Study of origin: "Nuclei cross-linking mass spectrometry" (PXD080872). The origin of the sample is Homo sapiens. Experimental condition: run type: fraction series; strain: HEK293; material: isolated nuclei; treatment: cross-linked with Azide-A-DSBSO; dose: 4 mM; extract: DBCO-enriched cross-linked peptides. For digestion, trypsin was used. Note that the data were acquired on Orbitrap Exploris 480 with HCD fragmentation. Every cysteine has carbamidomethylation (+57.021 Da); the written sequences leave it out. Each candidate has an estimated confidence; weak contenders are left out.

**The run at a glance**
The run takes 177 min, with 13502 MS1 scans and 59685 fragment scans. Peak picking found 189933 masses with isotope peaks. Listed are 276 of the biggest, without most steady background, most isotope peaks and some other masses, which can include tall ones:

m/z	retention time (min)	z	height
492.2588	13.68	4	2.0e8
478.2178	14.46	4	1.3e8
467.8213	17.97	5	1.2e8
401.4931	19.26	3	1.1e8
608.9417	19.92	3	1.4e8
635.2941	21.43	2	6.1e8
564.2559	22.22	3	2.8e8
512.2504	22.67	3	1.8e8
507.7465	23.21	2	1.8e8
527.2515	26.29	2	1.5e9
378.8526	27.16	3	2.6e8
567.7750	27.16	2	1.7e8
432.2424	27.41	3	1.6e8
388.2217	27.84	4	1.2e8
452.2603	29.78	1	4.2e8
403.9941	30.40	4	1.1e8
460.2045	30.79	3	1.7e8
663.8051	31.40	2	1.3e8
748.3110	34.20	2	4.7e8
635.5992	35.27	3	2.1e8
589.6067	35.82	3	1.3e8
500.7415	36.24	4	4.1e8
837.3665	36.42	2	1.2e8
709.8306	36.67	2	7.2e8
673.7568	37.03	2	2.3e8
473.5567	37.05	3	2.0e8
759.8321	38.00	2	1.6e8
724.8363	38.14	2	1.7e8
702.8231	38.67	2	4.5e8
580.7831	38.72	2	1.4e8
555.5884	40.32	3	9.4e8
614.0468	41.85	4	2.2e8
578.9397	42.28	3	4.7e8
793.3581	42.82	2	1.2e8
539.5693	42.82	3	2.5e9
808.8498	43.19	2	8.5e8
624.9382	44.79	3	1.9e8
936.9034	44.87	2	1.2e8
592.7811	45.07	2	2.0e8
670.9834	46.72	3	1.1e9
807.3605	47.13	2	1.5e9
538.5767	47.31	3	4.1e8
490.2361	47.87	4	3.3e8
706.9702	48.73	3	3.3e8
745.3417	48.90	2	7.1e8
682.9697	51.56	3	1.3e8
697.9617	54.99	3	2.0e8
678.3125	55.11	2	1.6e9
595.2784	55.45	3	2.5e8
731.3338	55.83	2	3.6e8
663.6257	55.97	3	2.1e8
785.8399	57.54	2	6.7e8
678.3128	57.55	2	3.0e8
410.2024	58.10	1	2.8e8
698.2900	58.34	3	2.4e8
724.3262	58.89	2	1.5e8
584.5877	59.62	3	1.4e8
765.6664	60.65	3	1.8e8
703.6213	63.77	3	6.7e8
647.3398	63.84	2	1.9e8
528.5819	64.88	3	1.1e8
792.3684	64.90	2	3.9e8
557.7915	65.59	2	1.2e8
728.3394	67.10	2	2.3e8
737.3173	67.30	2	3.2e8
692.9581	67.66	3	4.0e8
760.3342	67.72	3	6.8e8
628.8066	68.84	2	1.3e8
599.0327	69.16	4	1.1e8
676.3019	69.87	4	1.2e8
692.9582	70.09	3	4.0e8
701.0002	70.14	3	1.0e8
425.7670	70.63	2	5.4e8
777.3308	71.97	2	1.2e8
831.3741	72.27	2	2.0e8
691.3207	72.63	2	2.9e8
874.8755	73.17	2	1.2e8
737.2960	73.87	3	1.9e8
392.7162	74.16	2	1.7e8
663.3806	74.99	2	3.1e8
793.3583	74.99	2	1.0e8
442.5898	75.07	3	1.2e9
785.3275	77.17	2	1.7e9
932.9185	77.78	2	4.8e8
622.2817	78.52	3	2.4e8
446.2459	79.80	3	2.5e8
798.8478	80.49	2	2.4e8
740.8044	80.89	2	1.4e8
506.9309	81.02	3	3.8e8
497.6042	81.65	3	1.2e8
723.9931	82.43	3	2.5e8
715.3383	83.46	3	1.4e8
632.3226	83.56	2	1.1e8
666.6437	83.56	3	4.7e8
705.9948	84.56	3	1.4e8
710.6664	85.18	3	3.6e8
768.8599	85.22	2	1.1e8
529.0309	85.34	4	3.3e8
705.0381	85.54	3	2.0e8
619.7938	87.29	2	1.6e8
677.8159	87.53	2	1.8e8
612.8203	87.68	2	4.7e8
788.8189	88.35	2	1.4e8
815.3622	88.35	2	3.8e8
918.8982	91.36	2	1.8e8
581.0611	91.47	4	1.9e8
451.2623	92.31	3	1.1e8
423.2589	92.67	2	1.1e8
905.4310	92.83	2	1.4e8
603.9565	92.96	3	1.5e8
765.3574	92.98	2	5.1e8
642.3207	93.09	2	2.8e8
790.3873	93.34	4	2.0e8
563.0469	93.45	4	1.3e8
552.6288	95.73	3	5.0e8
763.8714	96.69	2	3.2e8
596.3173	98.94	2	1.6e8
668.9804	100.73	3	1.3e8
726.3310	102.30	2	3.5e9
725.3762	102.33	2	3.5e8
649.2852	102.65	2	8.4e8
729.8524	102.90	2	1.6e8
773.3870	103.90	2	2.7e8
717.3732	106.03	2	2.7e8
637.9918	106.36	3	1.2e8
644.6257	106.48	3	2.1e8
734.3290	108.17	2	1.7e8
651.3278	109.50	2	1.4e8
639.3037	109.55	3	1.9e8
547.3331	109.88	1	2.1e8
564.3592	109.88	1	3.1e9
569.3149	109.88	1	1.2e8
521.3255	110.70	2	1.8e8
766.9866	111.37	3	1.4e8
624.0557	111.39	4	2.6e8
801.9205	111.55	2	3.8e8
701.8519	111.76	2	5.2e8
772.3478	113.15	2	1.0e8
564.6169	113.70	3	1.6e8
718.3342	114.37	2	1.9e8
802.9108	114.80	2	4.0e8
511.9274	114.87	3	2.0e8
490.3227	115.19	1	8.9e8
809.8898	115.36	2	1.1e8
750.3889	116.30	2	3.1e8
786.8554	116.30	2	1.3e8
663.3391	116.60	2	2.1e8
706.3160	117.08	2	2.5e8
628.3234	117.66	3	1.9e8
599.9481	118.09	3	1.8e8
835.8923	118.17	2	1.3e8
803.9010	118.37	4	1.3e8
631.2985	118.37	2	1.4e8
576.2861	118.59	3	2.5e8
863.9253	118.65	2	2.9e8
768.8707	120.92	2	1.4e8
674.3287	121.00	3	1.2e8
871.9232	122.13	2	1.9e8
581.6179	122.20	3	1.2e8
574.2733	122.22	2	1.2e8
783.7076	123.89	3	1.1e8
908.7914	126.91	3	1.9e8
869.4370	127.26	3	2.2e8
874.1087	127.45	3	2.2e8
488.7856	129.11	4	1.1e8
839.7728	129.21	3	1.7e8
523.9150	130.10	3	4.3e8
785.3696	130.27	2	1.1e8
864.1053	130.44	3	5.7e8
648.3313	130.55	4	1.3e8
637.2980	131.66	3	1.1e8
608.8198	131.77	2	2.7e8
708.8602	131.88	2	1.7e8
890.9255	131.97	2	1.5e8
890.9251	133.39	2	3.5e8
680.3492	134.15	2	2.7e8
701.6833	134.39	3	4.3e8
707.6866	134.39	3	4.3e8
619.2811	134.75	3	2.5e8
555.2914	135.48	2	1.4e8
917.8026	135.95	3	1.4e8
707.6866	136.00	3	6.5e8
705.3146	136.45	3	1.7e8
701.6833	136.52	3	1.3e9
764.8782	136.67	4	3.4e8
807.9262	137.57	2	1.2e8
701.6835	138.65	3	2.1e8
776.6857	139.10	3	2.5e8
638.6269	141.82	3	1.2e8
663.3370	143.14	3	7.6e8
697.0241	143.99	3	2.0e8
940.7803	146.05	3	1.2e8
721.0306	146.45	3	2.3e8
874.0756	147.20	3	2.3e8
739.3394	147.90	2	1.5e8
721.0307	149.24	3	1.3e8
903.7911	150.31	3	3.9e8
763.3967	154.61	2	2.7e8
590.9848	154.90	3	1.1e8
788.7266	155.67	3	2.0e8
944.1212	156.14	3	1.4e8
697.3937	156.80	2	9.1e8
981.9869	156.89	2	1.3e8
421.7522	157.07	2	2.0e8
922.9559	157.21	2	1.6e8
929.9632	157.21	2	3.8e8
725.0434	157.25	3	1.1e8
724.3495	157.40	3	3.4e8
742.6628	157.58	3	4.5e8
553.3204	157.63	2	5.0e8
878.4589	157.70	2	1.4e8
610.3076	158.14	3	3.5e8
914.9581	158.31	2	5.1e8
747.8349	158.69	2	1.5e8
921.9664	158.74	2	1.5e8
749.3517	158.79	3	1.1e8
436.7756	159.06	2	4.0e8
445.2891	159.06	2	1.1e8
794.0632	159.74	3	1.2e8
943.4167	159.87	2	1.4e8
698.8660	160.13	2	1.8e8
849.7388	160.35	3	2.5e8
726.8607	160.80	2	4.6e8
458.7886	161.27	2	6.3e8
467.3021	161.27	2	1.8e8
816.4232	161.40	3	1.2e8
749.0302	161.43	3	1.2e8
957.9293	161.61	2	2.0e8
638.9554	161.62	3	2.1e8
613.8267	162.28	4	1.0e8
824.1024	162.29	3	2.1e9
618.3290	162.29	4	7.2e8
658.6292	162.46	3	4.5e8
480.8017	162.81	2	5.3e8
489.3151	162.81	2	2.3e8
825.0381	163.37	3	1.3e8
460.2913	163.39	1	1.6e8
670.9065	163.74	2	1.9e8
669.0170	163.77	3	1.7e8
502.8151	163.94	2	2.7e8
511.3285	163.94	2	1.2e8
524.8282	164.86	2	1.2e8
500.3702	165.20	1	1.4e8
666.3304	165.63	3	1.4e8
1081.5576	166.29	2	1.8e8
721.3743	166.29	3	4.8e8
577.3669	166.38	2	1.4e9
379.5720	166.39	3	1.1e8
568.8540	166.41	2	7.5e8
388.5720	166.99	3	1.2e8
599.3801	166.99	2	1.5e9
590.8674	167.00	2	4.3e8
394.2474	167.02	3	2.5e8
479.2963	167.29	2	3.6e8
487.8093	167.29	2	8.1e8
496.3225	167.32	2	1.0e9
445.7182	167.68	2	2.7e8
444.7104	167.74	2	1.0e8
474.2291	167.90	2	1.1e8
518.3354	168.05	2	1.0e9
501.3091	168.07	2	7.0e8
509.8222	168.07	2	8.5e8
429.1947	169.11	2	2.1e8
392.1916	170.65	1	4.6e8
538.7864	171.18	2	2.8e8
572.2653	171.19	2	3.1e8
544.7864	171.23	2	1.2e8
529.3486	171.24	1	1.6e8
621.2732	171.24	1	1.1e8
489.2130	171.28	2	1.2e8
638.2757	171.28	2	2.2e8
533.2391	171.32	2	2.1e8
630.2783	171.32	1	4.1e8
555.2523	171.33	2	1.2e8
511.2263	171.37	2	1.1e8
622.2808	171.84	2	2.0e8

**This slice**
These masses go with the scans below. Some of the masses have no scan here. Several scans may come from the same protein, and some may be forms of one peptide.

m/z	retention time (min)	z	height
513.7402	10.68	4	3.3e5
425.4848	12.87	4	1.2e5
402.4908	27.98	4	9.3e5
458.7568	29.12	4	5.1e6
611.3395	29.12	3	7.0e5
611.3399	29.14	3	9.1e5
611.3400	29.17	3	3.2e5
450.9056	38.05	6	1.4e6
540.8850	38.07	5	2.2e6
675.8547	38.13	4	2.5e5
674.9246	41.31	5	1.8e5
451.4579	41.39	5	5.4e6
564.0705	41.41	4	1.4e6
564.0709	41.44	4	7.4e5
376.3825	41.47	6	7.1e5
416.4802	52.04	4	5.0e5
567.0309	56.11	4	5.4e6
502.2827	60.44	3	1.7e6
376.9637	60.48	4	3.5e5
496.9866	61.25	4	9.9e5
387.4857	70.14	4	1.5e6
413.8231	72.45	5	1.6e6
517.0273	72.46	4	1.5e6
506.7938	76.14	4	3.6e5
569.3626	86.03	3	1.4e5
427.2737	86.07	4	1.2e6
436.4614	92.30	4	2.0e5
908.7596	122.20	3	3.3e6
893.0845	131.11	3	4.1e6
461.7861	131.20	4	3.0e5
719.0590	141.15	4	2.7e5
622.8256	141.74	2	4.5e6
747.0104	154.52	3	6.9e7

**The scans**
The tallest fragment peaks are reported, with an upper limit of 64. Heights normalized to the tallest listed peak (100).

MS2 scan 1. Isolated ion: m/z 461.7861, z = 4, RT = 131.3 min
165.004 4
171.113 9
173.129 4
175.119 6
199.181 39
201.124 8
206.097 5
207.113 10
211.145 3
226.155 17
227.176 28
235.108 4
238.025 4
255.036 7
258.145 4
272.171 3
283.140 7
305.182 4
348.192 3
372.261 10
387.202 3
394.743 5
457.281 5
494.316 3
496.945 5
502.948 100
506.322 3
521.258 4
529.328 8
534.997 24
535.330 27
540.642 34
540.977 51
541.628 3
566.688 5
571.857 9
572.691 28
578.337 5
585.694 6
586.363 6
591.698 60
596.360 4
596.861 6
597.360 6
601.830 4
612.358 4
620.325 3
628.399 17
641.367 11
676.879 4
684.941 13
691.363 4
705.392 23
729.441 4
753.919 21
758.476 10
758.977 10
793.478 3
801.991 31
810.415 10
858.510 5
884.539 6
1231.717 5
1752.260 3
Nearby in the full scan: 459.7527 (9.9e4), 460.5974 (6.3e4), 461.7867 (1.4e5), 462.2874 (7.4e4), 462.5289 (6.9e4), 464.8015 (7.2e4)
Peak assignments: internal GIS (258.145) | internal ISF (348.192) | y3 (372.261) | parent-H2O++++ (457.281) | internal KRPF (529.328) | y13+++ (534.997) | y13+++ 13C (535.330) | y9++ (571.857) | y14+++ (572.691) | y15+++ (591.698) | y5-NH3 (597.360) | y10++ (628.399) | y11++ (684.941) | y12++ (758.476) | y12++ 13C (758.977) | y13-NH3++ (793.478) | y13++ (801.991) | y7 (858.510)
Candidate: AGISFIIKRPFLEPKK (secure, 99%)

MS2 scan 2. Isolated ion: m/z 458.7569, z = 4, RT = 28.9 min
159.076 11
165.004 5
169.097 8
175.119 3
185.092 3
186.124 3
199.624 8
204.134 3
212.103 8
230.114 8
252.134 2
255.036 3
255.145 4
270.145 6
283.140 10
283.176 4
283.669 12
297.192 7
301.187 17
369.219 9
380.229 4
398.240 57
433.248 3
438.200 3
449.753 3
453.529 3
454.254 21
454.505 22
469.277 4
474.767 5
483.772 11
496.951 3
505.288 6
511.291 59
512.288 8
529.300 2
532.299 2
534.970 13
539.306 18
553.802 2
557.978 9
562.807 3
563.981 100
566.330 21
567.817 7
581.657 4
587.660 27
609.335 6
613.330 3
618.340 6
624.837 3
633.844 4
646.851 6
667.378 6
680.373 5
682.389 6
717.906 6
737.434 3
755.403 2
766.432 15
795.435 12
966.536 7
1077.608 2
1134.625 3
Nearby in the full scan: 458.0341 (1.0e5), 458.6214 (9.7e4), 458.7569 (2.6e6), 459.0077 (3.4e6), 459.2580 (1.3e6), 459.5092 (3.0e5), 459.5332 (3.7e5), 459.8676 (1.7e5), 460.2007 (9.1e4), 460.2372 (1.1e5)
Peak assignments: internal AS (159.076) | internal AP (169.097) | y2-H2O (186.124) | y4++ (199.624) | y2 (204.134) | b3-H2O (212.103) | b3 (230.114) | internal PPG (252.134) | internal ATP (270.145) | b4-H2O (283.140) | y3-H2O (283.176) | y6++ (283.669) | internal PAK (297.192) | y3 (301.187) | y4-H2O (380.229) | y4 (398.240) | parent-H2O++++ (454.254) | parent-NH3++++ (454.505) | y5 (469.277) | y17+++ (511.291) | y18+++ (534.970) | y12++ (539.306) | y19+++ (563.981) | y6 (566.330) | y20+++ (587.660) | y14-H2O++ (609.335) | y14++ (618.340) | b15-H2O++ (624.837) | b15++ (633.844) | y7 (667.378) | y15++ (682.389) | y16++ (717.906) | b9 (755.403) | y17++ (766.432) | y9 (795.435) | y12 (1077.608)
Candidate: AASAPAKGTPGKGATPAPPGK (probable, 90%); AASAPAKTGPGKGATPAPPGK (outside chance, 5%)

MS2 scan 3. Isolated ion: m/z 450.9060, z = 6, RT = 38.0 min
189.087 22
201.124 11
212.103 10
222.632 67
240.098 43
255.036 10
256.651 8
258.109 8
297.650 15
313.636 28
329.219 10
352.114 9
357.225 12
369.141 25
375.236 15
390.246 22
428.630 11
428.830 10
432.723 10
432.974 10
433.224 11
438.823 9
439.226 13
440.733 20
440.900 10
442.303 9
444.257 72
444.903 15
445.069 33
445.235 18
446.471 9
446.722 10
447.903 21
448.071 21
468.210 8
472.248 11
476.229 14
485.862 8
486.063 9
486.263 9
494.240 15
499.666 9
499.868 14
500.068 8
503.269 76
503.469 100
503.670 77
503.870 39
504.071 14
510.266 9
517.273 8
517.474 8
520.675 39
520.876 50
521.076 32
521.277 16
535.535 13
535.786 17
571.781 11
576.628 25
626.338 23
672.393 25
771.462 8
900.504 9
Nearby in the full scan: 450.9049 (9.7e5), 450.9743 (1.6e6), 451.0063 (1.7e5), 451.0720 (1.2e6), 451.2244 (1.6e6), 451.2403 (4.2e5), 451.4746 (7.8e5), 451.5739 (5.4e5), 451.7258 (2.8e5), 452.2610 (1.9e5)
Peak assignments: b2 (189.087) | y4++ (256.651) | b3-H2O (258.109) | y3-H2O (357.225) | y3 (375.236) | parent-H2O^6 (447.903) | parent-NH3^6 (448.071) | y11++ (571.781) | y17+++ (576.628) | y6 (626.338)
Candidate: TSSGTKPSVKPTSATKSDSNLGGHSIR (probable, 90%)

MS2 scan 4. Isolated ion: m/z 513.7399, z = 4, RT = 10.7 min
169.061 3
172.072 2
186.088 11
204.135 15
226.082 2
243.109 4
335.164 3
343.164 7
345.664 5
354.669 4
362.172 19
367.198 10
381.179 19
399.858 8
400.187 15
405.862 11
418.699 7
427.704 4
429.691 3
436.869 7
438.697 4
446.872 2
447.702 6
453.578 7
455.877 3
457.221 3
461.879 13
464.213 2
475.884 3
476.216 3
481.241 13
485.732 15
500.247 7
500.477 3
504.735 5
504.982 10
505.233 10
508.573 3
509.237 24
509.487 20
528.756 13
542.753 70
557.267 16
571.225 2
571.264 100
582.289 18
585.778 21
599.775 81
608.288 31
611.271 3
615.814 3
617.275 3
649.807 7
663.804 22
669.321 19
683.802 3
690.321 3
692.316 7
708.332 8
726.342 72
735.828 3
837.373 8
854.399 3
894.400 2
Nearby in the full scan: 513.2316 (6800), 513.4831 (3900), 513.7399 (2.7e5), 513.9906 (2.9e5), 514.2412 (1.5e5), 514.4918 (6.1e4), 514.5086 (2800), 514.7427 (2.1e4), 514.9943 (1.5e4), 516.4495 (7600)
Peak assignments: internal GN (172.072) | internal GQ (186.088) | y2 (204.135) | internal GGQ (243.109) | y6++ (335.164) | b12+++ (343.164) | y7-H2O++ (354.669) | b13+++ (362.172) | y3 (367.198) | b14+++ (381.179) | b15+++ (400.187) | y8-H2O++ (418.699) | y8++ (427.704) | y9-NH3++ (447.702) | b10++ (457.221) | b17+++ (461.879) | y4-NH3 (464.213) | y10-NH3++ (476.216) | y4 (481.241) | b11++ (485.732) | b12-H2O++ (505.233) | parent-H2O++++ (509.237) | parent-NH3++++ (509.487) | b13++ (542.753) | b14++ (571.264) | y5 (582.289) | b15++ (599.775) | b16++ (663.804) | y6 (669.321) | b17-NH3++ (683.802) | b17++ (692.316) | y7-H2O (708.332) | y7 (726.342) | b18++ (735.828) | y8-NH3 (837.373) | y8 (854.399) | y9-NH3 (894.400)
Candidate: NRGNRGSGGGGGGGGQGSTNYGK (secure, 99%)

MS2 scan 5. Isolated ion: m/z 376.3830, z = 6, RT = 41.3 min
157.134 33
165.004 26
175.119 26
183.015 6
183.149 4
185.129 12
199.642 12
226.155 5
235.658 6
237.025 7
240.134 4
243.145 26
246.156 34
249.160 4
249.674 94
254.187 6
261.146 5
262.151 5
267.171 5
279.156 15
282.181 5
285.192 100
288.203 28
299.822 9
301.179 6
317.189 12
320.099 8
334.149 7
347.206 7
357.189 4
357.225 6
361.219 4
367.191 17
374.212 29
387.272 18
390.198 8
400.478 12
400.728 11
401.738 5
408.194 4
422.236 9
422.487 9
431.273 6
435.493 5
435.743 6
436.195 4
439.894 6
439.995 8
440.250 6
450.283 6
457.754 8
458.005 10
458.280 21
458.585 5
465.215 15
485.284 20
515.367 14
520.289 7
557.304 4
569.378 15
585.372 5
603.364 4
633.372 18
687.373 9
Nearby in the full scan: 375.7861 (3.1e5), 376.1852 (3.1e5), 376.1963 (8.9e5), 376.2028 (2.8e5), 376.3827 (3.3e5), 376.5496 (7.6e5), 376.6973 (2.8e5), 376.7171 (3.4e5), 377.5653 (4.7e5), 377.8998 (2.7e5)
Peak assignments: y1 (175.119) | b5++ (249.160) | y2 (262.151) | a3 (285.192) | y3 (361.219) | y13+++ (458.585) | y13++ (687.373)
Candidate: SKPLAASPKPAGLKESSDKVSR (uncertain, 60%); other (uncertain, 40%)

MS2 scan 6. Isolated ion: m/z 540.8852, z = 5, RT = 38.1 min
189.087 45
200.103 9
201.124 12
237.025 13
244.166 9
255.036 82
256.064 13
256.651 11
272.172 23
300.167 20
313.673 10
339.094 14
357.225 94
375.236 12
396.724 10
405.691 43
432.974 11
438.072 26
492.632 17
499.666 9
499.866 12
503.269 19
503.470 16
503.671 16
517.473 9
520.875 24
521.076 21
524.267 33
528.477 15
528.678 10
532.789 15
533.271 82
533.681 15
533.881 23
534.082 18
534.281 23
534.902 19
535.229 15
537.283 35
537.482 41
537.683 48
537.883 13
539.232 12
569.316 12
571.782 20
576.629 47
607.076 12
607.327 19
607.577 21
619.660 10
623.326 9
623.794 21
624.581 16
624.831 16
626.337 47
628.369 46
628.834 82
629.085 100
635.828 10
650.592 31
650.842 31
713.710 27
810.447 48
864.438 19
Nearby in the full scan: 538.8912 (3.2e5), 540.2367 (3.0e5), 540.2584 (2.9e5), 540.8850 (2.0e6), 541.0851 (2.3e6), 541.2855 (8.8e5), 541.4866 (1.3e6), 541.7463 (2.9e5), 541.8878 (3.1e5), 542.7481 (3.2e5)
The same neutral mass as scan 3, at another charge and at about the same time. Recurring here: scan 3's b2, y3, y4++, y6, y11++ and y17+++.
Peak assignments: b2 (189.087) | y4++ (256.651) | y6++ (313.673) | y3-H2O (357.225) | y3 (375.236) | y25^5 (503.269) | y25^5 13C (503.470) | y25^5 13C2 (503.671) | parent-H2O^5 (537.283) | parent-NH3^5 (537.482) | parent-NH3^5 13C (537.683) | parent-NH3^5 13C2 (537.883) | y5 (569.316) | y11++ (571.782) | y17+++ (576.629) | y6 (626.337) | y12++ (635.828) | y21+++ (713.710) | y17++ (864.438)
Candidate: TSSGTKPSVKPTSATKSDSNLGGHSIR (probable, 90%)

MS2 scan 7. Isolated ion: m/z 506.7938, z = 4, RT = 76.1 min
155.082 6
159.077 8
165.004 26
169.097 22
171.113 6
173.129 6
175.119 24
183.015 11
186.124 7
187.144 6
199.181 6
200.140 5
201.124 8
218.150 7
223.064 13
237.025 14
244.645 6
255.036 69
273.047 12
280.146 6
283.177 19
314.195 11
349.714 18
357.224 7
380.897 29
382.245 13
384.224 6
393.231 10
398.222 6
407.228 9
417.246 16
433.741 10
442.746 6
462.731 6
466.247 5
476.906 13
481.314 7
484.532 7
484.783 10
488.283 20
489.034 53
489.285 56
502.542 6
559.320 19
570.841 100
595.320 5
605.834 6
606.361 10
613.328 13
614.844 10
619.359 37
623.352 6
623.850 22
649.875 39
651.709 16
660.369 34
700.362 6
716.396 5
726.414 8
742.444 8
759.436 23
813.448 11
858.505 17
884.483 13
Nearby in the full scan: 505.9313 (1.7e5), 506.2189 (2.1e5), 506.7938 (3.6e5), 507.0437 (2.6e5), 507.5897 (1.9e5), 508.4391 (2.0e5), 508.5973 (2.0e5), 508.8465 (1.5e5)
Peak assignments: internal PG (155.082) | internal SA (159.077) | b2 (169.097) | internal KG (186.124) | y2-H2O (200.140) | y2-NH3 (201.124) | y2 (218.150) | y5++ (244.645) | internal PGK (283.177) | y12+++ (380.897) | internal PGKV (382.245) | internal PSAK (384.224) | b9-H2O++ (398.222) | b9++ (407.228) | y4 (417.246) | b10-H2O++ (433.741) | b10++ (442.746) | internal PGKVV (481.314) | y5 (488.283) | y21++++ (489.034) | b16+++ (489.285) | parent-NH3++++ (502.542) | y6 (559.320) | y12++ (570.841) | b7-H2O (595.320) | y13++ (606.361) | b7 (613.328) | y20+++ (619.359) | y14++ (649.875) | y21+++ (651.709) | y7 (660.369) | b8 (726.414) | y8 (759.436) | b9 (813.448) | y9 (858.505) | b10 (884.483)
Candidate: APSAKGTISAPGKVVTAAAQAK (secure, 99%)

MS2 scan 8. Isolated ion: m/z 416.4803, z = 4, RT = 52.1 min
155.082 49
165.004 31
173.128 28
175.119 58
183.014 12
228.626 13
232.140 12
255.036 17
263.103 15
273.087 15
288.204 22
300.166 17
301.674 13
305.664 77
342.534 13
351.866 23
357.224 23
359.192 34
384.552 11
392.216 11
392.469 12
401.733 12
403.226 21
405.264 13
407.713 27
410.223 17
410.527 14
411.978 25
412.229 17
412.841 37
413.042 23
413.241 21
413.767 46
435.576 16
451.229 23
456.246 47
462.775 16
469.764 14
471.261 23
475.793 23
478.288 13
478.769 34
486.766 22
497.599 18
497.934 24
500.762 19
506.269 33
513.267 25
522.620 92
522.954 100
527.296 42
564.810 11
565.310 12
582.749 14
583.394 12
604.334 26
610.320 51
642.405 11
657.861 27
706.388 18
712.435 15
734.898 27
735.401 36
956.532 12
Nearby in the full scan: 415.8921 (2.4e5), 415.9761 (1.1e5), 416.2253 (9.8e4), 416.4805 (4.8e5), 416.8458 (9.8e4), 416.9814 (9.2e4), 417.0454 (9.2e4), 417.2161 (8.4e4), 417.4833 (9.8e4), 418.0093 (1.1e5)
Peak assignments: internal PG (155.082) | y4++ (228.626) | b6++ (301.674) | y6++ (305.664) | b10+++ (351.866) | y3 (359.192) | y15++++ (392.216) | y15++++ 13C (392.469) | b12+++ (403.226) | parent-H2O++++ (411.978) | parent-H2O++++ 13C (412.229) | b13+++ (435.576) | y4 (456.246) | b9++ (462.775) | y13+++ (471.261) | b15+++ (506.269) | y5 (513.267) | y15+++ (522.620) | y15+++ 13C (522.954) | b10++ (527.296) | b12++ (604.334) | y6 (610.320) | y12++ (657.861) | y13++ (706.388) | y14++ (734.898) | y14++ 13C (735.401)
Candidate: PPGPPRPPKEPGPPDK (secure, 99%)

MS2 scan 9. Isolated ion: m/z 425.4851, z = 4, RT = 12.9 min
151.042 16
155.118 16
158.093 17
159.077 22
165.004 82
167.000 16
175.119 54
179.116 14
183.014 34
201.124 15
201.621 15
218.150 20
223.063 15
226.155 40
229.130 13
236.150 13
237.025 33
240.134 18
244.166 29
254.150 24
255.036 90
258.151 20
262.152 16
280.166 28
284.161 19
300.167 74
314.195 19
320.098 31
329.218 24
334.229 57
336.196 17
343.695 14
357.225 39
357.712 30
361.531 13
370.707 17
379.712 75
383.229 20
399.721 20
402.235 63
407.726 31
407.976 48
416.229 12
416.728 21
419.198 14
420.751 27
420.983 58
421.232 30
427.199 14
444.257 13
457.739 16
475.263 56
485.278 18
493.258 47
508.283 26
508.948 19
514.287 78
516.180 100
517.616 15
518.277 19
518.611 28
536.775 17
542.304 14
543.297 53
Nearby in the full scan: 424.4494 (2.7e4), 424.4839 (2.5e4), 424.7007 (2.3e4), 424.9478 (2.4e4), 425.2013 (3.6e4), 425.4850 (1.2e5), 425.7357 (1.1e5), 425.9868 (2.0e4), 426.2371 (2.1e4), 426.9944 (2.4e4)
Peak assignments: b2 (159.077) | y2-NH3 (201.124) | y4++ (201.621) | y2 (218.150) | y6++ (314.195) | y7++ (357.712) | y4 (402.235) | y16++++ (407.726) | y16++++ 13C (407.976) | parent-H2O++++ (420.983) | parent-NH3++++ (421.232) | y14+++ (485.278) | b10++ (493.258) | y15+++ (514.287) | b16+++ (518.277) | b16+++ 13C (518.611) | b11++ (536.775) | y16+++ (543.297)
Candidate: ASSKRPATADSPKPSAK (secure, 98%)

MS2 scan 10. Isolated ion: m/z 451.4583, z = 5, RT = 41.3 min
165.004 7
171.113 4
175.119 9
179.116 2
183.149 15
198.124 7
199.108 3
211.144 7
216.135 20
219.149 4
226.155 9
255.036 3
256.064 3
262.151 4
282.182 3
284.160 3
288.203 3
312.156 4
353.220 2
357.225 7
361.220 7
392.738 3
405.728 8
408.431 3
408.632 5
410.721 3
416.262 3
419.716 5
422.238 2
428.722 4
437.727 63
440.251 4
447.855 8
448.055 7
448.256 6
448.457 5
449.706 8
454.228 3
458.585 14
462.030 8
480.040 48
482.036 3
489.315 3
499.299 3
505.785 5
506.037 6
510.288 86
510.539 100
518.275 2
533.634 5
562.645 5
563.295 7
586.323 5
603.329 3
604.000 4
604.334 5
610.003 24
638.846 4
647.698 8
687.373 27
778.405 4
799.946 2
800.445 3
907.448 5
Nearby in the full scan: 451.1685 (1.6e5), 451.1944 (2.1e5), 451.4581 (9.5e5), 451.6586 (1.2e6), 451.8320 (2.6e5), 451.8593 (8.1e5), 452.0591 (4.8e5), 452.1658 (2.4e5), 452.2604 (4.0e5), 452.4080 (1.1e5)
Peak assignments: y1 (175.119) | b2-H2O (198.124) | b2-NH3 (199.108) | b2 (216.135) | y2 (262.151) | internal PLA (282.182) | internal PLAA (353.220) | y3 (361.220) | y20^5 (408.431) | y20^5 13C (408.632) | internal PLAAS (440.251) | parent-H2O^5 (447.855) | parent-NH3^5 (448.055) | parent-NH3^5 13C (448.256) | parent-NH3^5 13C2 (448.457) | y8++ (454.228) | y13+++ (458.585) | y4 (489.315) | y9++ (518.275) | y15+++ (533.634) | y16+++ (562.645) | y17+++ (586.323) | y11++ (603.329) | y18+++ (610.003) | y12++ (638.846) | y19+++ (647.698) | y13++ (687.373) | y7 (778.405) | y15++ (799.946) | y15++ 13C (800.445) | y8 (907.448)
Candidate: SKPLAASPKPAGLKESSDKVSR (secure, 99%)

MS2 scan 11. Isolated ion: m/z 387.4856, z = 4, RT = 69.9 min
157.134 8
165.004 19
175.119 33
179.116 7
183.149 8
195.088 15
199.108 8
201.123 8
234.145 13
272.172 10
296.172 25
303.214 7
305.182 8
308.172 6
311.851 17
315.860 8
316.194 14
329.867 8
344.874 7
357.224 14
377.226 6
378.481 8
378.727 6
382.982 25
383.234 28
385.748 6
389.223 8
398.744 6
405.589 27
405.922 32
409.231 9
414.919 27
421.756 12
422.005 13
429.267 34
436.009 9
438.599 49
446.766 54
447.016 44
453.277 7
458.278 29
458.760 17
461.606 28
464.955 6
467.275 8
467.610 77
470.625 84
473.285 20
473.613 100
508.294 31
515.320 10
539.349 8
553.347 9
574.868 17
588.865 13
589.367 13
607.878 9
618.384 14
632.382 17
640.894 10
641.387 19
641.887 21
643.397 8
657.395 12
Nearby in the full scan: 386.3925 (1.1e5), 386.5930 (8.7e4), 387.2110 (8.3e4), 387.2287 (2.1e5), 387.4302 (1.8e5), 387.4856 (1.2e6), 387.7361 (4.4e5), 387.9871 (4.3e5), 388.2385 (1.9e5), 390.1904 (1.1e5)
Peak assignments: b2 (195.088) | y4-NH3++ (201.123) | y2 (234.145) | y3 (305.182) | b3 (308.172) | b8+++ (311.851) | b9+++ (344.874) | b10+++ (377.226) | parent-H2O++++ (382.982) | parent-H2O++++ 13C (383.234) | y7++ (385.748) | b7++ (389.223) | b11+++ (414.919) | b12+++ (438.599) | b8-NH3++ (458.760) | b8++ (467.275) | b13+++ (467.610) | y13+++ (470.625) | b9-NH3++ (508.294) | y5 (515.320) | b12++ (657.395)
Candidate: HGIVRVDRVPLASK (secure, 99%)

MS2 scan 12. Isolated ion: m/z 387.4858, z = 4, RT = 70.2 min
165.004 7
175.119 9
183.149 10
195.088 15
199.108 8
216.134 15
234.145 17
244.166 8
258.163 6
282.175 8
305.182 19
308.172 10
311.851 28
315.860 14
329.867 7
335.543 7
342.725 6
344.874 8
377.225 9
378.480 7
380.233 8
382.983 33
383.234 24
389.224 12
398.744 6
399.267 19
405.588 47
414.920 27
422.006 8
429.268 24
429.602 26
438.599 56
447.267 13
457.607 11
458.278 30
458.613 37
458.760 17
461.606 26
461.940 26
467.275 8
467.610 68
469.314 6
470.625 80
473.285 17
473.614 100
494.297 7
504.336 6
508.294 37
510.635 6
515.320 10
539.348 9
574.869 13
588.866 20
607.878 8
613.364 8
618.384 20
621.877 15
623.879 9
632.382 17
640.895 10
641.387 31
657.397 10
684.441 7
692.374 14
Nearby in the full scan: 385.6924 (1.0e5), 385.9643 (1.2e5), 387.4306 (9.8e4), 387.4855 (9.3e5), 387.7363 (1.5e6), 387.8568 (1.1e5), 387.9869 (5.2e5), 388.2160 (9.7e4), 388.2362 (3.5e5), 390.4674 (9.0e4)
The same precursor as scan 11 and at about the same time. Shared peaks include that scan's b11+++, b12++, b12+++, b13+++, y2, y3, y5 and y13+++.
Peak assignments: b2 (195.088) | y2-H2O (216.134) | y2 (234.145) | y5++ (258.163) | b5++ (282.175) | y3 (305.182) | b3 (308.172) | b8+++ (311.851) | b9+++ (344.874) | b10+++ (377.225) | parent-H2O++++ (382.983) | parent-H2O++++ 13C (383.234) | b7++ (389.224) | b11+++ (414.920) | b12+++ (438.599) | b8-NH3++ (458.760) | b8++ (467.275) | b13+++ (467.610) | y13+++ (470.625) | b9-NH3++ (508.294) | y5 (515.320) | b11-NH3++ (613.364) | b11++ (621.877) | b12++ (657.397)
Candidate: HGIVRVDRVPLASK (secure, 99%)

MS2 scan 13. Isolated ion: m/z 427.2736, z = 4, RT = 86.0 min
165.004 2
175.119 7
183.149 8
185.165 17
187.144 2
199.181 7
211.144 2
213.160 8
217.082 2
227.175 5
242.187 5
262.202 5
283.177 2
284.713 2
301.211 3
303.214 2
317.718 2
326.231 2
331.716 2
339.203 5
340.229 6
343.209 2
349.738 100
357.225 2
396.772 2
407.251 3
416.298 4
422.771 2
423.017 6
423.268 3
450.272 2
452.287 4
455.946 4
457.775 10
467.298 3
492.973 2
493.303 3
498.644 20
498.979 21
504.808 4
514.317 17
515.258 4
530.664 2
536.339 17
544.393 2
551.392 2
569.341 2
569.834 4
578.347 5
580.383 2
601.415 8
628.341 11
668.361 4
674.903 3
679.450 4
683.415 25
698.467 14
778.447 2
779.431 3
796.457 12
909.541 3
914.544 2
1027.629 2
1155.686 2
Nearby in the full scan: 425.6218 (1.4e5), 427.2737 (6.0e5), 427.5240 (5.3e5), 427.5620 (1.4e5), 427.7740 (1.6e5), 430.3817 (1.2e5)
Peak assignments: y1 (175.119) | a2 (185.165) | b4-NH3++ (211.144) | b2 (213.160) | internal TD (217.082) | internal LK (242.187) | internal PGK (283.177) | y5++ (301.211) | y2 (303.214) | b6-NH3++ (331.716) | internal PIQ (339.203) | b6++ (340.229) | y6++ (349.738) | b7++ (396.772) | y7++ (407.251) | y3 (416.298) | parent-H2O++++ (422.771) | parent-NH3++++ (423.017) | parent-NH3++++ 13C (423.268) | internal PIQL (452.287) | y12+++ (455.946) | y8++ (457.775) | internal KPIQ (467.298) | y13+++ (498.644) | y13+++ 13C (498.979) | b9++ (504.808) | y9++ (514.317) | y14+++ (536.339) | y4 (544.393) | b5 (551.392) | y10-H2O++ (569.341) | y10-NH3++ (569.834) | y10++ (578.347) | y5 (601.415) | internal PIQLTD (668.361) | y12-NH3++ (674.903) | b6 (679.450) | y12++ (683.415) | y6 (698.467) | y8 (914.544) | y9 (1027.629) | y10 (1155.686)
Candidate: VLKPIQLTDPGKIKR (secure, 99%)

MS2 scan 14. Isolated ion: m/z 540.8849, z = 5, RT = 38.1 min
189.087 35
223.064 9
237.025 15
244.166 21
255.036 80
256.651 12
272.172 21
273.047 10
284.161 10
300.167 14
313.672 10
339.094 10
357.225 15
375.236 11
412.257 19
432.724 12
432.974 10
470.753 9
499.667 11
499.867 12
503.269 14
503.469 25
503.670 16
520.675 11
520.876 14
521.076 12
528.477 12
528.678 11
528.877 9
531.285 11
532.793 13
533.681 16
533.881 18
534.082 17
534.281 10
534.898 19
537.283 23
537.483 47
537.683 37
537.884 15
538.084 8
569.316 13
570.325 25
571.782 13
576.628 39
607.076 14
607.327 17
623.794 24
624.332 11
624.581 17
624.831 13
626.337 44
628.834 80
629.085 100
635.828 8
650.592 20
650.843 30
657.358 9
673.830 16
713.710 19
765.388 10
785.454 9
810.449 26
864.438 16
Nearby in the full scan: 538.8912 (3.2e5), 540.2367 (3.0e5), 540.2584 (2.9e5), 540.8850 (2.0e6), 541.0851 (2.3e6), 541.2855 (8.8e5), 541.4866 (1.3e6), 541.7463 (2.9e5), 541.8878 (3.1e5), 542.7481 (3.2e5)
The same precursor as scan 6 and at about the same time. Shared peaks include that scan's y6, y6++, y11++, y12++, y17++, y17+++, y21+++ and y25^5.
Peak assignments: b2 (189.087) | y4++ (256.651) | internal PSV (284.161) | y6++ (313.672) | y3-H2O (357.225) | y3 (375.236) | internal KPSV (412.257) | y9++ (470.753) | y25^5 (503.269) | y25^5 13C (503.469) | y25^5 13C2 (503.670) | y26^5 (520.675) | y26^5 13C (520.876) | y26^5 13C2 (521.076) | parent-H2O^5 (537.283) | parent-NH3^5 (537.483) | parent-NH3^5 13C (537.683) | parent-NH3^5 13C2 (537.884) | parent-NH3^5 13C3 (538.084) | y5 (569.316) | y11++ (571.782) | y17+++ (576.628) | y6 (626.337) | y12++ (635.828) | y21+++ (713.710) | y15++ (765.388) | y17++ (864.438)
Candidate: TSSGTKPSVKPTSATKSDSNLGGHSIR (probable, 90%)

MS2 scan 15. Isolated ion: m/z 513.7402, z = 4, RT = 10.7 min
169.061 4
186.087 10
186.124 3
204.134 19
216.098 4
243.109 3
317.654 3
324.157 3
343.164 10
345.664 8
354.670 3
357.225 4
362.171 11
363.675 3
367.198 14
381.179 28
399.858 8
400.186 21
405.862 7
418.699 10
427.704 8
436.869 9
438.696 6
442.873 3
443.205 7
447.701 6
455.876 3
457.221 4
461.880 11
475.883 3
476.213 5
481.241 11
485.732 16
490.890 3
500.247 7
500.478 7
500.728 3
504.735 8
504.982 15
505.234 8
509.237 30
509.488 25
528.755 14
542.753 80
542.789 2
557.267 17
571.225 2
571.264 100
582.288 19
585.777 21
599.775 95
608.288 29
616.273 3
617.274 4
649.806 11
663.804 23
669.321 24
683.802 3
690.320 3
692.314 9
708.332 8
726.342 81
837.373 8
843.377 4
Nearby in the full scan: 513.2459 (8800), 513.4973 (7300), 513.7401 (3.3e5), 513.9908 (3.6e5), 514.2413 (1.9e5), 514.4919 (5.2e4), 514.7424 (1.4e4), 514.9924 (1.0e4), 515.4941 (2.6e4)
The same precursor as scan 4 and at about the same time. Recurring here: that scan's b17+++, y2, y3, y4, y5, y6, y7 and y8++.
Peak assignments: internal GQ (186.087) | y2-H2O (186.124) | y2 (204.134) | internal TN (216.098) | internal GGQ (243.109) | b11+++ (324.157) | b12+++ (343.164) | y7-H2O++ (354.670) | b13+++ (362.171) | y7++ (363.675) | y3 (367.198) | b14+++ (381.179) | b15+++ (400.186) | y8-H2O++ (418.699) | y8++ (427.704) | b16+++ (442.873) | y9-NH3++ (447.701) | b10++ (457.221) | b17+++ (461.880) | y10-NH3++ (476.213) | y4 (481.241) | b11++ (485.732) | b18+++ (490.890) | b12-H2O++ (505.234) | parent-H2O++++ (509.237) | parent-NH3++++ (509.488) | b13++ (542.753) | b14++ (571.264) | y5 (582.288) | b15++ (599.775) | b16++ (663.804) | y6 (669.321) | b17-NH3++ (683.802) | b17++ (692.314) | y7-H2O (708.332) | y7 (726.342) | y8-NH3 (837.373) | b20++ (843.377)
Candidate: NRGNRGSGGGGGGGGQGSTNYGK (secure, 99%)

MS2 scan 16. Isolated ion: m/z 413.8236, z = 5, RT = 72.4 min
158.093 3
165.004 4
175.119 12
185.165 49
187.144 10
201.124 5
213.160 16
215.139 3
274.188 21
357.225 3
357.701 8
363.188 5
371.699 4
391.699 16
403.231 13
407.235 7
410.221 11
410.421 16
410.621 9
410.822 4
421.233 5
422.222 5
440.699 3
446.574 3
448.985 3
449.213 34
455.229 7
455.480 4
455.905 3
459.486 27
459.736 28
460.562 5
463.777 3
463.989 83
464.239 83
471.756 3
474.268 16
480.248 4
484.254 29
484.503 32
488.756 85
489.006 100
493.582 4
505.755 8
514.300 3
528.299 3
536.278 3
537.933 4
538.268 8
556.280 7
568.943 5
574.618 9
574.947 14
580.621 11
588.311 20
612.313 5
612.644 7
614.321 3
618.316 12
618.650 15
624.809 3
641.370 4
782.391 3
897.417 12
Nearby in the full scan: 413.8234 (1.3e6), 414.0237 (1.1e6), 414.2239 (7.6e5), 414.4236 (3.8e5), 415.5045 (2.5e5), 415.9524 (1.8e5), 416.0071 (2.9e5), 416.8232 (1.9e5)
Peak assignments: y1-NH3 (158.093) | y1 (175.119) | b7-NH3++ (363.188) | b7++ (371.699) | parent-H2O^5 (410.221) | parent-NH3^5 (410.421) | parent-NH3^5 13C (410.621) | parent-NH3^5 13C2 (410.822) | b8++ (422.222) | b9++ (471.756) | y9++ (505.755) | b10++ (528.299) | b15-NH3++ (782.391)
Candidate: SAPKVCVTVLPPDESGRPR (probable, 90%)

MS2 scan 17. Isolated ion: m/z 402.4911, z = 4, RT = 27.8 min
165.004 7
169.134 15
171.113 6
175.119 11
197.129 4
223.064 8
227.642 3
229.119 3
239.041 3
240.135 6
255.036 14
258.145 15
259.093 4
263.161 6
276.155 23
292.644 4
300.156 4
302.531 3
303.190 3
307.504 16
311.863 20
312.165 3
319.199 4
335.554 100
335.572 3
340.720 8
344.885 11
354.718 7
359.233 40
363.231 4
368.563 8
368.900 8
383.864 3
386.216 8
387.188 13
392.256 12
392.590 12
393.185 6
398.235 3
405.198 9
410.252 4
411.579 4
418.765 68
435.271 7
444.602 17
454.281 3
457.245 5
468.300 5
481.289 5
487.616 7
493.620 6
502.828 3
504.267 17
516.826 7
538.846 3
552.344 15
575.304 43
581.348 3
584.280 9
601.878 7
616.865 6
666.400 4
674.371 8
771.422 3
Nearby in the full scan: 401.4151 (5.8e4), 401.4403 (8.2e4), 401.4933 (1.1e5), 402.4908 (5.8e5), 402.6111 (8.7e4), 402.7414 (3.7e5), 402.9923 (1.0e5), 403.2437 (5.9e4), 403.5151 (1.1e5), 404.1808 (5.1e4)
Peak assignments: internal VP-CO (169.134) | internal VA (171.113) | internal VP (197.129) | internal VE (229.119) | y2-H2O (258.145) | internal EE (259.093) | y2 (276.155) | internal AVE (300.156) | b8+++ (311.863) | b5++ (319.199) | b9+++ (344.885) | b6++ (354.718) | b10+++ (368.563) | b10+++ 13C (368.900) | y7++ (386.216) | y3-H2O (387.188) | parent-NH3++++ (398.235) | y3 (405.198) | b7-NH3++ (410.252) | b7++ (418.765) | b12+++ (444.602) | internal RVPQ (481.289) | b13+++ (487.616) | y4 (504.267) | b9++ (516.826) | b10++ (552.344) | y5 (575.304) | b11++ (601.878) | b12++ (666.400) | y6 (674.371) | y7 (771.422)
Candidate: RRVPQAKPVAVEEK (secure, 99%)

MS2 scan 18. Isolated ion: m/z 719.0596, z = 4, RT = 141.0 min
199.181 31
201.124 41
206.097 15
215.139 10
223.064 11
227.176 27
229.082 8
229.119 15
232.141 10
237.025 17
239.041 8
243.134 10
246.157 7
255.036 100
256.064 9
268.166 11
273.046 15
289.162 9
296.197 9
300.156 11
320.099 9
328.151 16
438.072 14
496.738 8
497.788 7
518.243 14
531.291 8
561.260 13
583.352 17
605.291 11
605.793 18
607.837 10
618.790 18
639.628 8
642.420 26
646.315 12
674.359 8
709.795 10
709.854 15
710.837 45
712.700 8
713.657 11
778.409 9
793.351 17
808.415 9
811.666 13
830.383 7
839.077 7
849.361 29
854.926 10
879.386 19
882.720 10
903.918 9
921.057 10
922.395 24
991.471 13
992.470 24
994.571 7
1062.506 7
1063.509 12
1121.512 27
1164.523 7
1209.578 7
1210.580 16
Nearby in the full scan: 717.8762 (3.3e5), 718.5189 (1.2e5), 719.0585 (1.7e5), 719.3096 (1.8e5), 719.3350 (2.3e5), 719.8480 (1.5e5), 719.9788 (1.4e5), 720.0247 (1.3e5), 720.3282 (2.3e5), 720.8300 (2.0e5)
Peak assignments: b2 (229.082) | a3 (300.156) | b3 (328.151) | y22+++ (811.666) | y23+++ (849.361) | b10 (1063.509)
Candidate: [Acetyl]-ADVLDLHEAGGEDFAM[Oxidation]DEDGDESIHK (uncertain, 60%); other (uncertain, 40%)

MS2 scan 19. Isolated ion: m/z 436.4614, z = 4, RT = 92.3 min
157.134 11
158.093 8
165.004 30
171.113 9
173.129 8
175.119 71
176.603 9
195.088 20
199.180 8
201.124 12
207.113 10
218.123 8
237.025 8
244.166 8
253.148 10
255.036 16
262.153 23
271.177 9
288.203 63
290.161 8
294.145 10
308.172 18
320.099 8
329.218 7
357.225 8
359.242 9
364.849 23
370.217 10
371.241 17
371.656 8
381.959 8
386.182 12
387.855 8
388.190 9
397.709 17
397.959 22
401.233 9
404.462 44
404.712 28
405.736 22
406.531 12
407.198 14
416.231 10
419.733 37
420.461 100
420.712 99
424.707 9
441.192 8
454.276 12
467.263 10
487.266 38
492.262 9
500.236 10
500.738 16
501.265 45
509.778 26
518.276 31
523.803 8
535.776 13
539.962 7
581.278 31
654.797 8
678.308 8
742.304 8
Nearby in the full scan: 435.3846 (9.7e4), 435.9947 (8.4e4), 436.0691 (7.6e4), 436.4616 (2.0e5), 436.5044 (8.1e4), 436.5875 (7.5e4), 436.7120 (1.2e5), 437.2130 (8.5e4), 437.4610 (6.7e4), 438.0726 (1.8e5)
Peak assignments: y1-NH3 (158.093) | y1 (175.119) | b2 (195.088) | y3++ (218.123) | b5-H2O++ (253.148) | b5++ (262.153) | y2-NH3 (271.177) | y2 (288.203) | b3-H2O (290.161) | b3 (308.172) | internal LKS (329.218) | y3-CH4SO (371.241) | y5++ (371.656) | b10+++ (387.855) | b10+++ 13C (388.190) | b8++ (419.733) | parent-CH4SO++++ (420.461) | parent-CH4SO++++ 13C (420.712) | b9-H2O++ (492.262) | b9++ (501.265) | y4-CH4SO (518.276) | b10++ (581.278) | b11++ (654.797) | y5-CH4SO (678.308) | y5 (742.304)
Candidate: HGLKSPFAYCM[Oxidation]M[Oxidation]IR (secure, 99%)

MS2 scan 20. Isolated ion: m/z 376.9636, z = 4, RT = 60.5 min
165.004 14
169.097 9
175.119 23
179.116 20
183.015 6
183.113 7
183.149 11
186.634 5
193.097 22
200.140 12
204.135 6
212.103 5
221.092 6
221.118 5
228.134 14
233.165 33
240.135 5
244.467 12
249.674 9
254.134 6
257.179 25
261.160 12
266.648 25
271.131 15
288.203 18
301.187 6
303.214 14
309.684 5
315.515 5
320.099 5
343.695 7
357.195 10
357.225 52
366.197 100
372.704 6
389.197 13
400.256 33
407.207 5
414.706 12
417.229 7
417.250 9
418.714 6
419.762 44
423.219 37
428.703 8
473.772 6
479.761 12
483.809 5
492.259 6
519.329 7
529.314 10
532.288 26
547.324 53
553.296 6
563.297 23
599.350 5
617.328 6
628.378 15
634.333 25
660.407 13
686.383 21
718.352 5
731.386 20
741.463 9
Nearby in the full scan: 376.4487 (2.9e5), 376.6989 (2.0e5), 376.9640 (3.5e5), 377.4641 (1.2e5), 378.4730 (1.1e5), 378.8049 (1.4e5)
Peak assignments: internal PA (169.097) | b2-NH3 (183.113) | b2 (200.140) | y2 (204.135) | internal NP (212.103) | internal LN (228.134) | internal FL-CO (233.165) | internal PAA (240.135) | y7+++ (244.467) | internal FL (261.160) | b3 (301.187) | y7++ (366.197) | parent-NH3++++ (372.704) | b4 (400.256) | y8-NH3++ (414.706) | y8++ (423.219) | y9++ (479.761) | y4 (492.259) | a5 (519.329) | b5-H2O (529.314) | b5 (547.324) | y10++ (553.296) | y5 (563.297) | y6 (634.333) | b6 (660.407) | y7 (731.386)
Candidate: KATVFLNPAACKGK (secure, 99%)

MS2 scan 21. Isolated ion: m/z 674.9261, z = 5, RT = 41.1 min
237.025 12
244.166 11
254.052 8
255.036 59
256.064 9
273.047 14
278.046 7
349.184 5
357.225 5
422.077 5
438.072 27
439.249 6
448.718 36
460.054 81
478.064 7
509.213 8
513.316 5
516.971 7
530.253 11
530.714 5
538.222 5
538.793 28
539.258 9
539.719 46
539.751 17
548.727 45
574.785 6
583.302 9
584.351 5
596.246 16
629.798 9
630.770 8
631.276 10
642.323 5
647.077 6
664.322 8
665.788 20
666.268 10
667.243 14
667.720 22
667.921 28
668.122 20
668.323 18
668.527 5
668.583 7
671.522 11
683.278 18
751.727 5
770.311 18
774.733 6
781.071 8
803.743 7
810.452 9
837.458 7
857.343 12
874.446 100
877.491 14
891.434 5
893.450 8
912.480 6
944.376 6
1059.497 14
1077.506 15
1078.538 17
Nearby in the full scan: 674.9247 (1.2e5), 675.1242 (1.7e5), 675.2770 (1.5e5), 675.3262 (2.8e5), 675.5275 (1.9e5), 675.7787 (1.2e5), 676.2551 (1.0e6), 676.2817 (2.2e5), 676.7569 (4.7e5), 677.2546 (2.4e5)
Peak assignments: y3 (349.184) | y4 (509.213) | b12-NH3++ (574.785) | b12++ (583.302) | y5 (596.246) | parent-NH3^5 (671.522) | y6 (683.278) | b24+++ (751.727) | y7 (770.311) | b8 (837.458) | y8 (857.343) | y9 (944.376)
Candidate: ARPPKESAPSSGPPPKPPVSSGSGSSSSSSSCSSR (probable, 90%)

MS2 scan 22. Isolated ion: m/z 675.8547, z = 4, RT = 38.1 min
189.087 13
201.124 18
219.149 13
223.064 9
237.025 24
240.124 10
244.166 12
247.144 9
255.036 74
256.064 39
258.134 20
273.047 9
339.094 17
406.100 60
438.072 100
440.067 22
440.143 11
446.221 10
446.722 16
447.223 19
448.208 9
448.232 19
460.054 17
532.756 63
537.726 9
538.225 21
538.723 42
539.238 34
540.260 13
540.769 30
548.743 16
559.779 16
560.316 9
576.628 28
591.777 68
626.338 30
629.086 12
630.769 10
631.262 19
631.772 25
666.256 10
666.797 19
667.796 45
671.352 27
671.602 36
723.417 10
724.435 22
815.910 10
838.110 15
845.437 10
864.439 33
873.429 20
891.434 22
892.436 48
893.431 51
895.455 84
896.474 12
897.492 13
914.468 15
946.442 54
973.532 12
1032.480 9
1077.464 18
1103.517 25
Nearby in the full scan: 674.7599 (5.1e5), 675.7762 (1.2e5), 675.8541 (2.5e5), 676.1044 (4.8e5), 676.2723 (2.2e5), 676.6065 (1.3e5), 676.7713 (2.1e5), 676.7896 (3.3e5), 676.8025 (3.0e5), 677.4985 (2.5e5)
The same neutral mass as scan 6, at another charge and at about the same time. The peaks in common include that scan's b2, y6, y17++ and y17+++.
Peak assignments: b2 (189.087) | y7+++ (247.144) | y17+++ (576.628) | y6 (626.338) | parent-H2O++++ (671.352) | parent-NH3++++ (671.602) | y16++ (815.910) | y25+++ (838.110) | b9 (845.437) | y17++ (864.439) | b10 (973.532)
Candidate: TSSGTKPSVKPTSATKSDSNLGGHSIR (uncertain, 60%); other (uncertain, 40%)

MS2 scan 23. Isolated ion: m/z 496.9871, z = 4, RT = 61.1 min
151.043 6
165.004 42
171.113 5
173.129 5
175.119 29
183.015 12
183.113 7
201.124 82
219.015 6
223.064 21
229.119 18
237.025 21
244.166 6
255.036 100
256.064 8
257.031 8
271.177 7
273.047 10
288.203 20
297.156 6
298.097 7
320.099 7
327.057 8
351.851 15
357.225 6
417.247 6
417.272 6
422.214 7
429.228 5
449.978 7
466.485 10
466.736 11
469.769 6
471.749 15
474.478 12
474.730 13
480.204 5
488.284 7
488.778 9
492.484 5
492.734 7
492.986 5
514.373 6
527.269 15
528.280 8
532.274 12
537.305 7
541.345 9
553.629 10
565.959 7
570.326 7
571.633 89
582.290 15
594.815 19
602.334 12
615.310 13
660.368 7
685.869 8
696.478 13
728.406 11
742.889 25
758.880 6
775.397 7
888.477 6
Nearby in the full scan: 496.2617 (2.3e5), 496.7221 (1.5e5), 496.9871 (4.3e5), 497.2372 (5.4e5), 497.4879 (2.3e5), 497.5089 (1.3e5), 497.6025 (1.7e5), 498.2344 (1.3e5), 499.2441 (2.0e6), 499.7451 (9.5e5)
Peak assignments: y1 (175.119) | b7 (602.334)
Candidate: APAPAPPPSGSTSCGDRDSR via the M+2 peak (outside chance, 30%); other (favoured, 70%)

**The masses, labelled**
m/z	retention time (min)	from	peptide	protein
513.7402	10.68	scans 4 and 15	NRGNRGSGGGGGGGGQGSTNYGK	HNRNPAB
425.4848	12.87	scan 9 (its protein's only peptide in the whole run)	ASSKRPATADSPKPSAK	MLLT1 (rests on one peptide)
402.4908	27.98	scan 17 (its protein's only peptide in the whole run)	RRVPQAKPVAVEEK	CCDC12 (rests on one peptide)
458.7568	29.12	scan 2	AASAPAKGTPGKGATPAPPGK	TCOF1
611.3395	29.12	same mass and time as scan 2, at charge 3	AASAPAKGTPGKGATPAPPGK	TCOF1
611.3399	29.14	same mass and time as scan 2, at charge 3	AASAPAKGTPGKGATPAPPGK	TCOF1
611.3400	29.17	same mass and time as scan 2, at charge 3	AASAPAKGTPGKGATPAPPGK	TCOF1
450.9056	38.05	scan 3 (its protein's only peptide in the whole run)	TSSGTKPSVKPTSATKSDSNLGGHSIR	ZNF638 (rests on one peptide)
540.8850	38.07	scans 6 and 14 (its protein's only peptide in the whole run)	TSSGTKPSVKPTSATKSDSNLGGHSIR	ZNF638 (rests on one peptide)
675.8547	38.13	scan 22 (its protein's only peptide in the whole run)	TSSGTKPSVKPTSATKSDSNLGGHSIR (uncertain)	ZNF638, if the peptide is right (rests on one peptide)
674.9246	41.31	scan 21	ARPPKESAPSSGPPPKPPVSSGSGSSSSSSSCSSR	SCAF1
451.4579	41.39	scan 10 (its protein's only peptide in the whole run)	SKPLAASPKPAGLKESSDKVSR	MAP1B (rests on one peptide)
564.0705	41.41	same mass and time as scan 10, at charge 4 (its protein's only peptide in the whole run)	SKPLAASPKPAGLKESSDKVSR	MAP1B (rests on one peptide)
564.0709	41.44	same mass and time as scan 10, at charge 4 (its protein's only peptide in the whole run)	SKPLAASPKPAGLKESSDKVSR	MAP1B (rests on one peptide)
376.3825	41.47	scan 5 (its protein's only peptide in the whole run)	SKPLAASPKPAGLKESSDKVSR (uncertain)	MAP1B, if the peptide is right (rests on one peptide)
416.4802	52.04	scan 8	PPGPPRPPKEPGPPDK	SCAF1
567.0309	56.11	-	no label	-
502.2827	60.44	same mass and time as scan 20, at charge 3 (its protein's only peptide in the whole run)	KATVFLNPAACKGK	AGK (rests on one peptide)
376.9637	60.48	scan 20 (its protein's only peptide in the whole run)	KATVFLNPAACKGK	AGK (rests on one peptide)
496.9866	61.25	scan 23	APAPAPPPSGSTSCGDRDSR via the M+2 peak (only a guess)	SCAF1, if the peptide is right
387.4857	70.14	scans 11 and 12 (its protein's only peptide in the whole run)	HGIVRVDRVPLASK	TAF7 (rests on one peptide)
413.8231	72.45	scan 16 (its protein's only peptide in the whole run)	SAPKVCVTVLPPDESGRPR	SIPA1 (rests on one peptide)
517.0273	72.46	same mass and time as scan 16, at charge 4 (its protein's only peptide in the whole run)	SAPKVCVTVLPPDESGRPR	SIPA1 (rests on one peptide)
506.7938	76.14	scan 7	APSAKGTISAPGKVVTAAAQAK	TCOF1
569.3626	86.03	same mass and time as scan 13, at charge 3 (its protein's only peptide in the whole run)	VLKPIQLTDPGKIKR	RCL1 (rests on one peptide)
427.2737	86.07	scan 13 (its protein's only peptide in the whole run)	VLKPIQLTDPGKIKR	RCL1 (rests on one peptide)
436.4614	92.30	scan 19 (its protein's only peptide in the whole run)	HGLKSPFAYCM[Oxidation]M[Oxidation]IR	COPG1 (rests on one peptide)
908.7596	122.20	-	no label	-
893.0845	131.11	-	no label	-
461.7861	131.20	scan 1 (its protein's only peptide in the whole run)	AGISFIIKRPFLEPKK	GTF2I (rests on one peptide)
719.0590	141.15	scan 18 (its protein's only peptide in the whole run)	[Acetyl]-ADVLDLHEAGGEDFAM[Oxidation]DEDGDESIHK (uncertain)	RBM8A, if the peptide is right (rests on one peptide)
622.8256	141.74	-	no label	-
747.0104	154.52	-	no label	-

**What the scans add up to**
- Scans 2 and 7: 2 peptides of Treacle protein (TCOF1, Q13428). These scans cover residues 302-322 and 799-820 of its 1488 residues.
- Scans 8 and 21: 2 peptides of Splicing factor, arginine/serine-rich 19 (SCAF1, Q9H7N4). These scans cover residues 795-829 and 1287-1302 of its 1312 residues. Scan 23 may belong here too.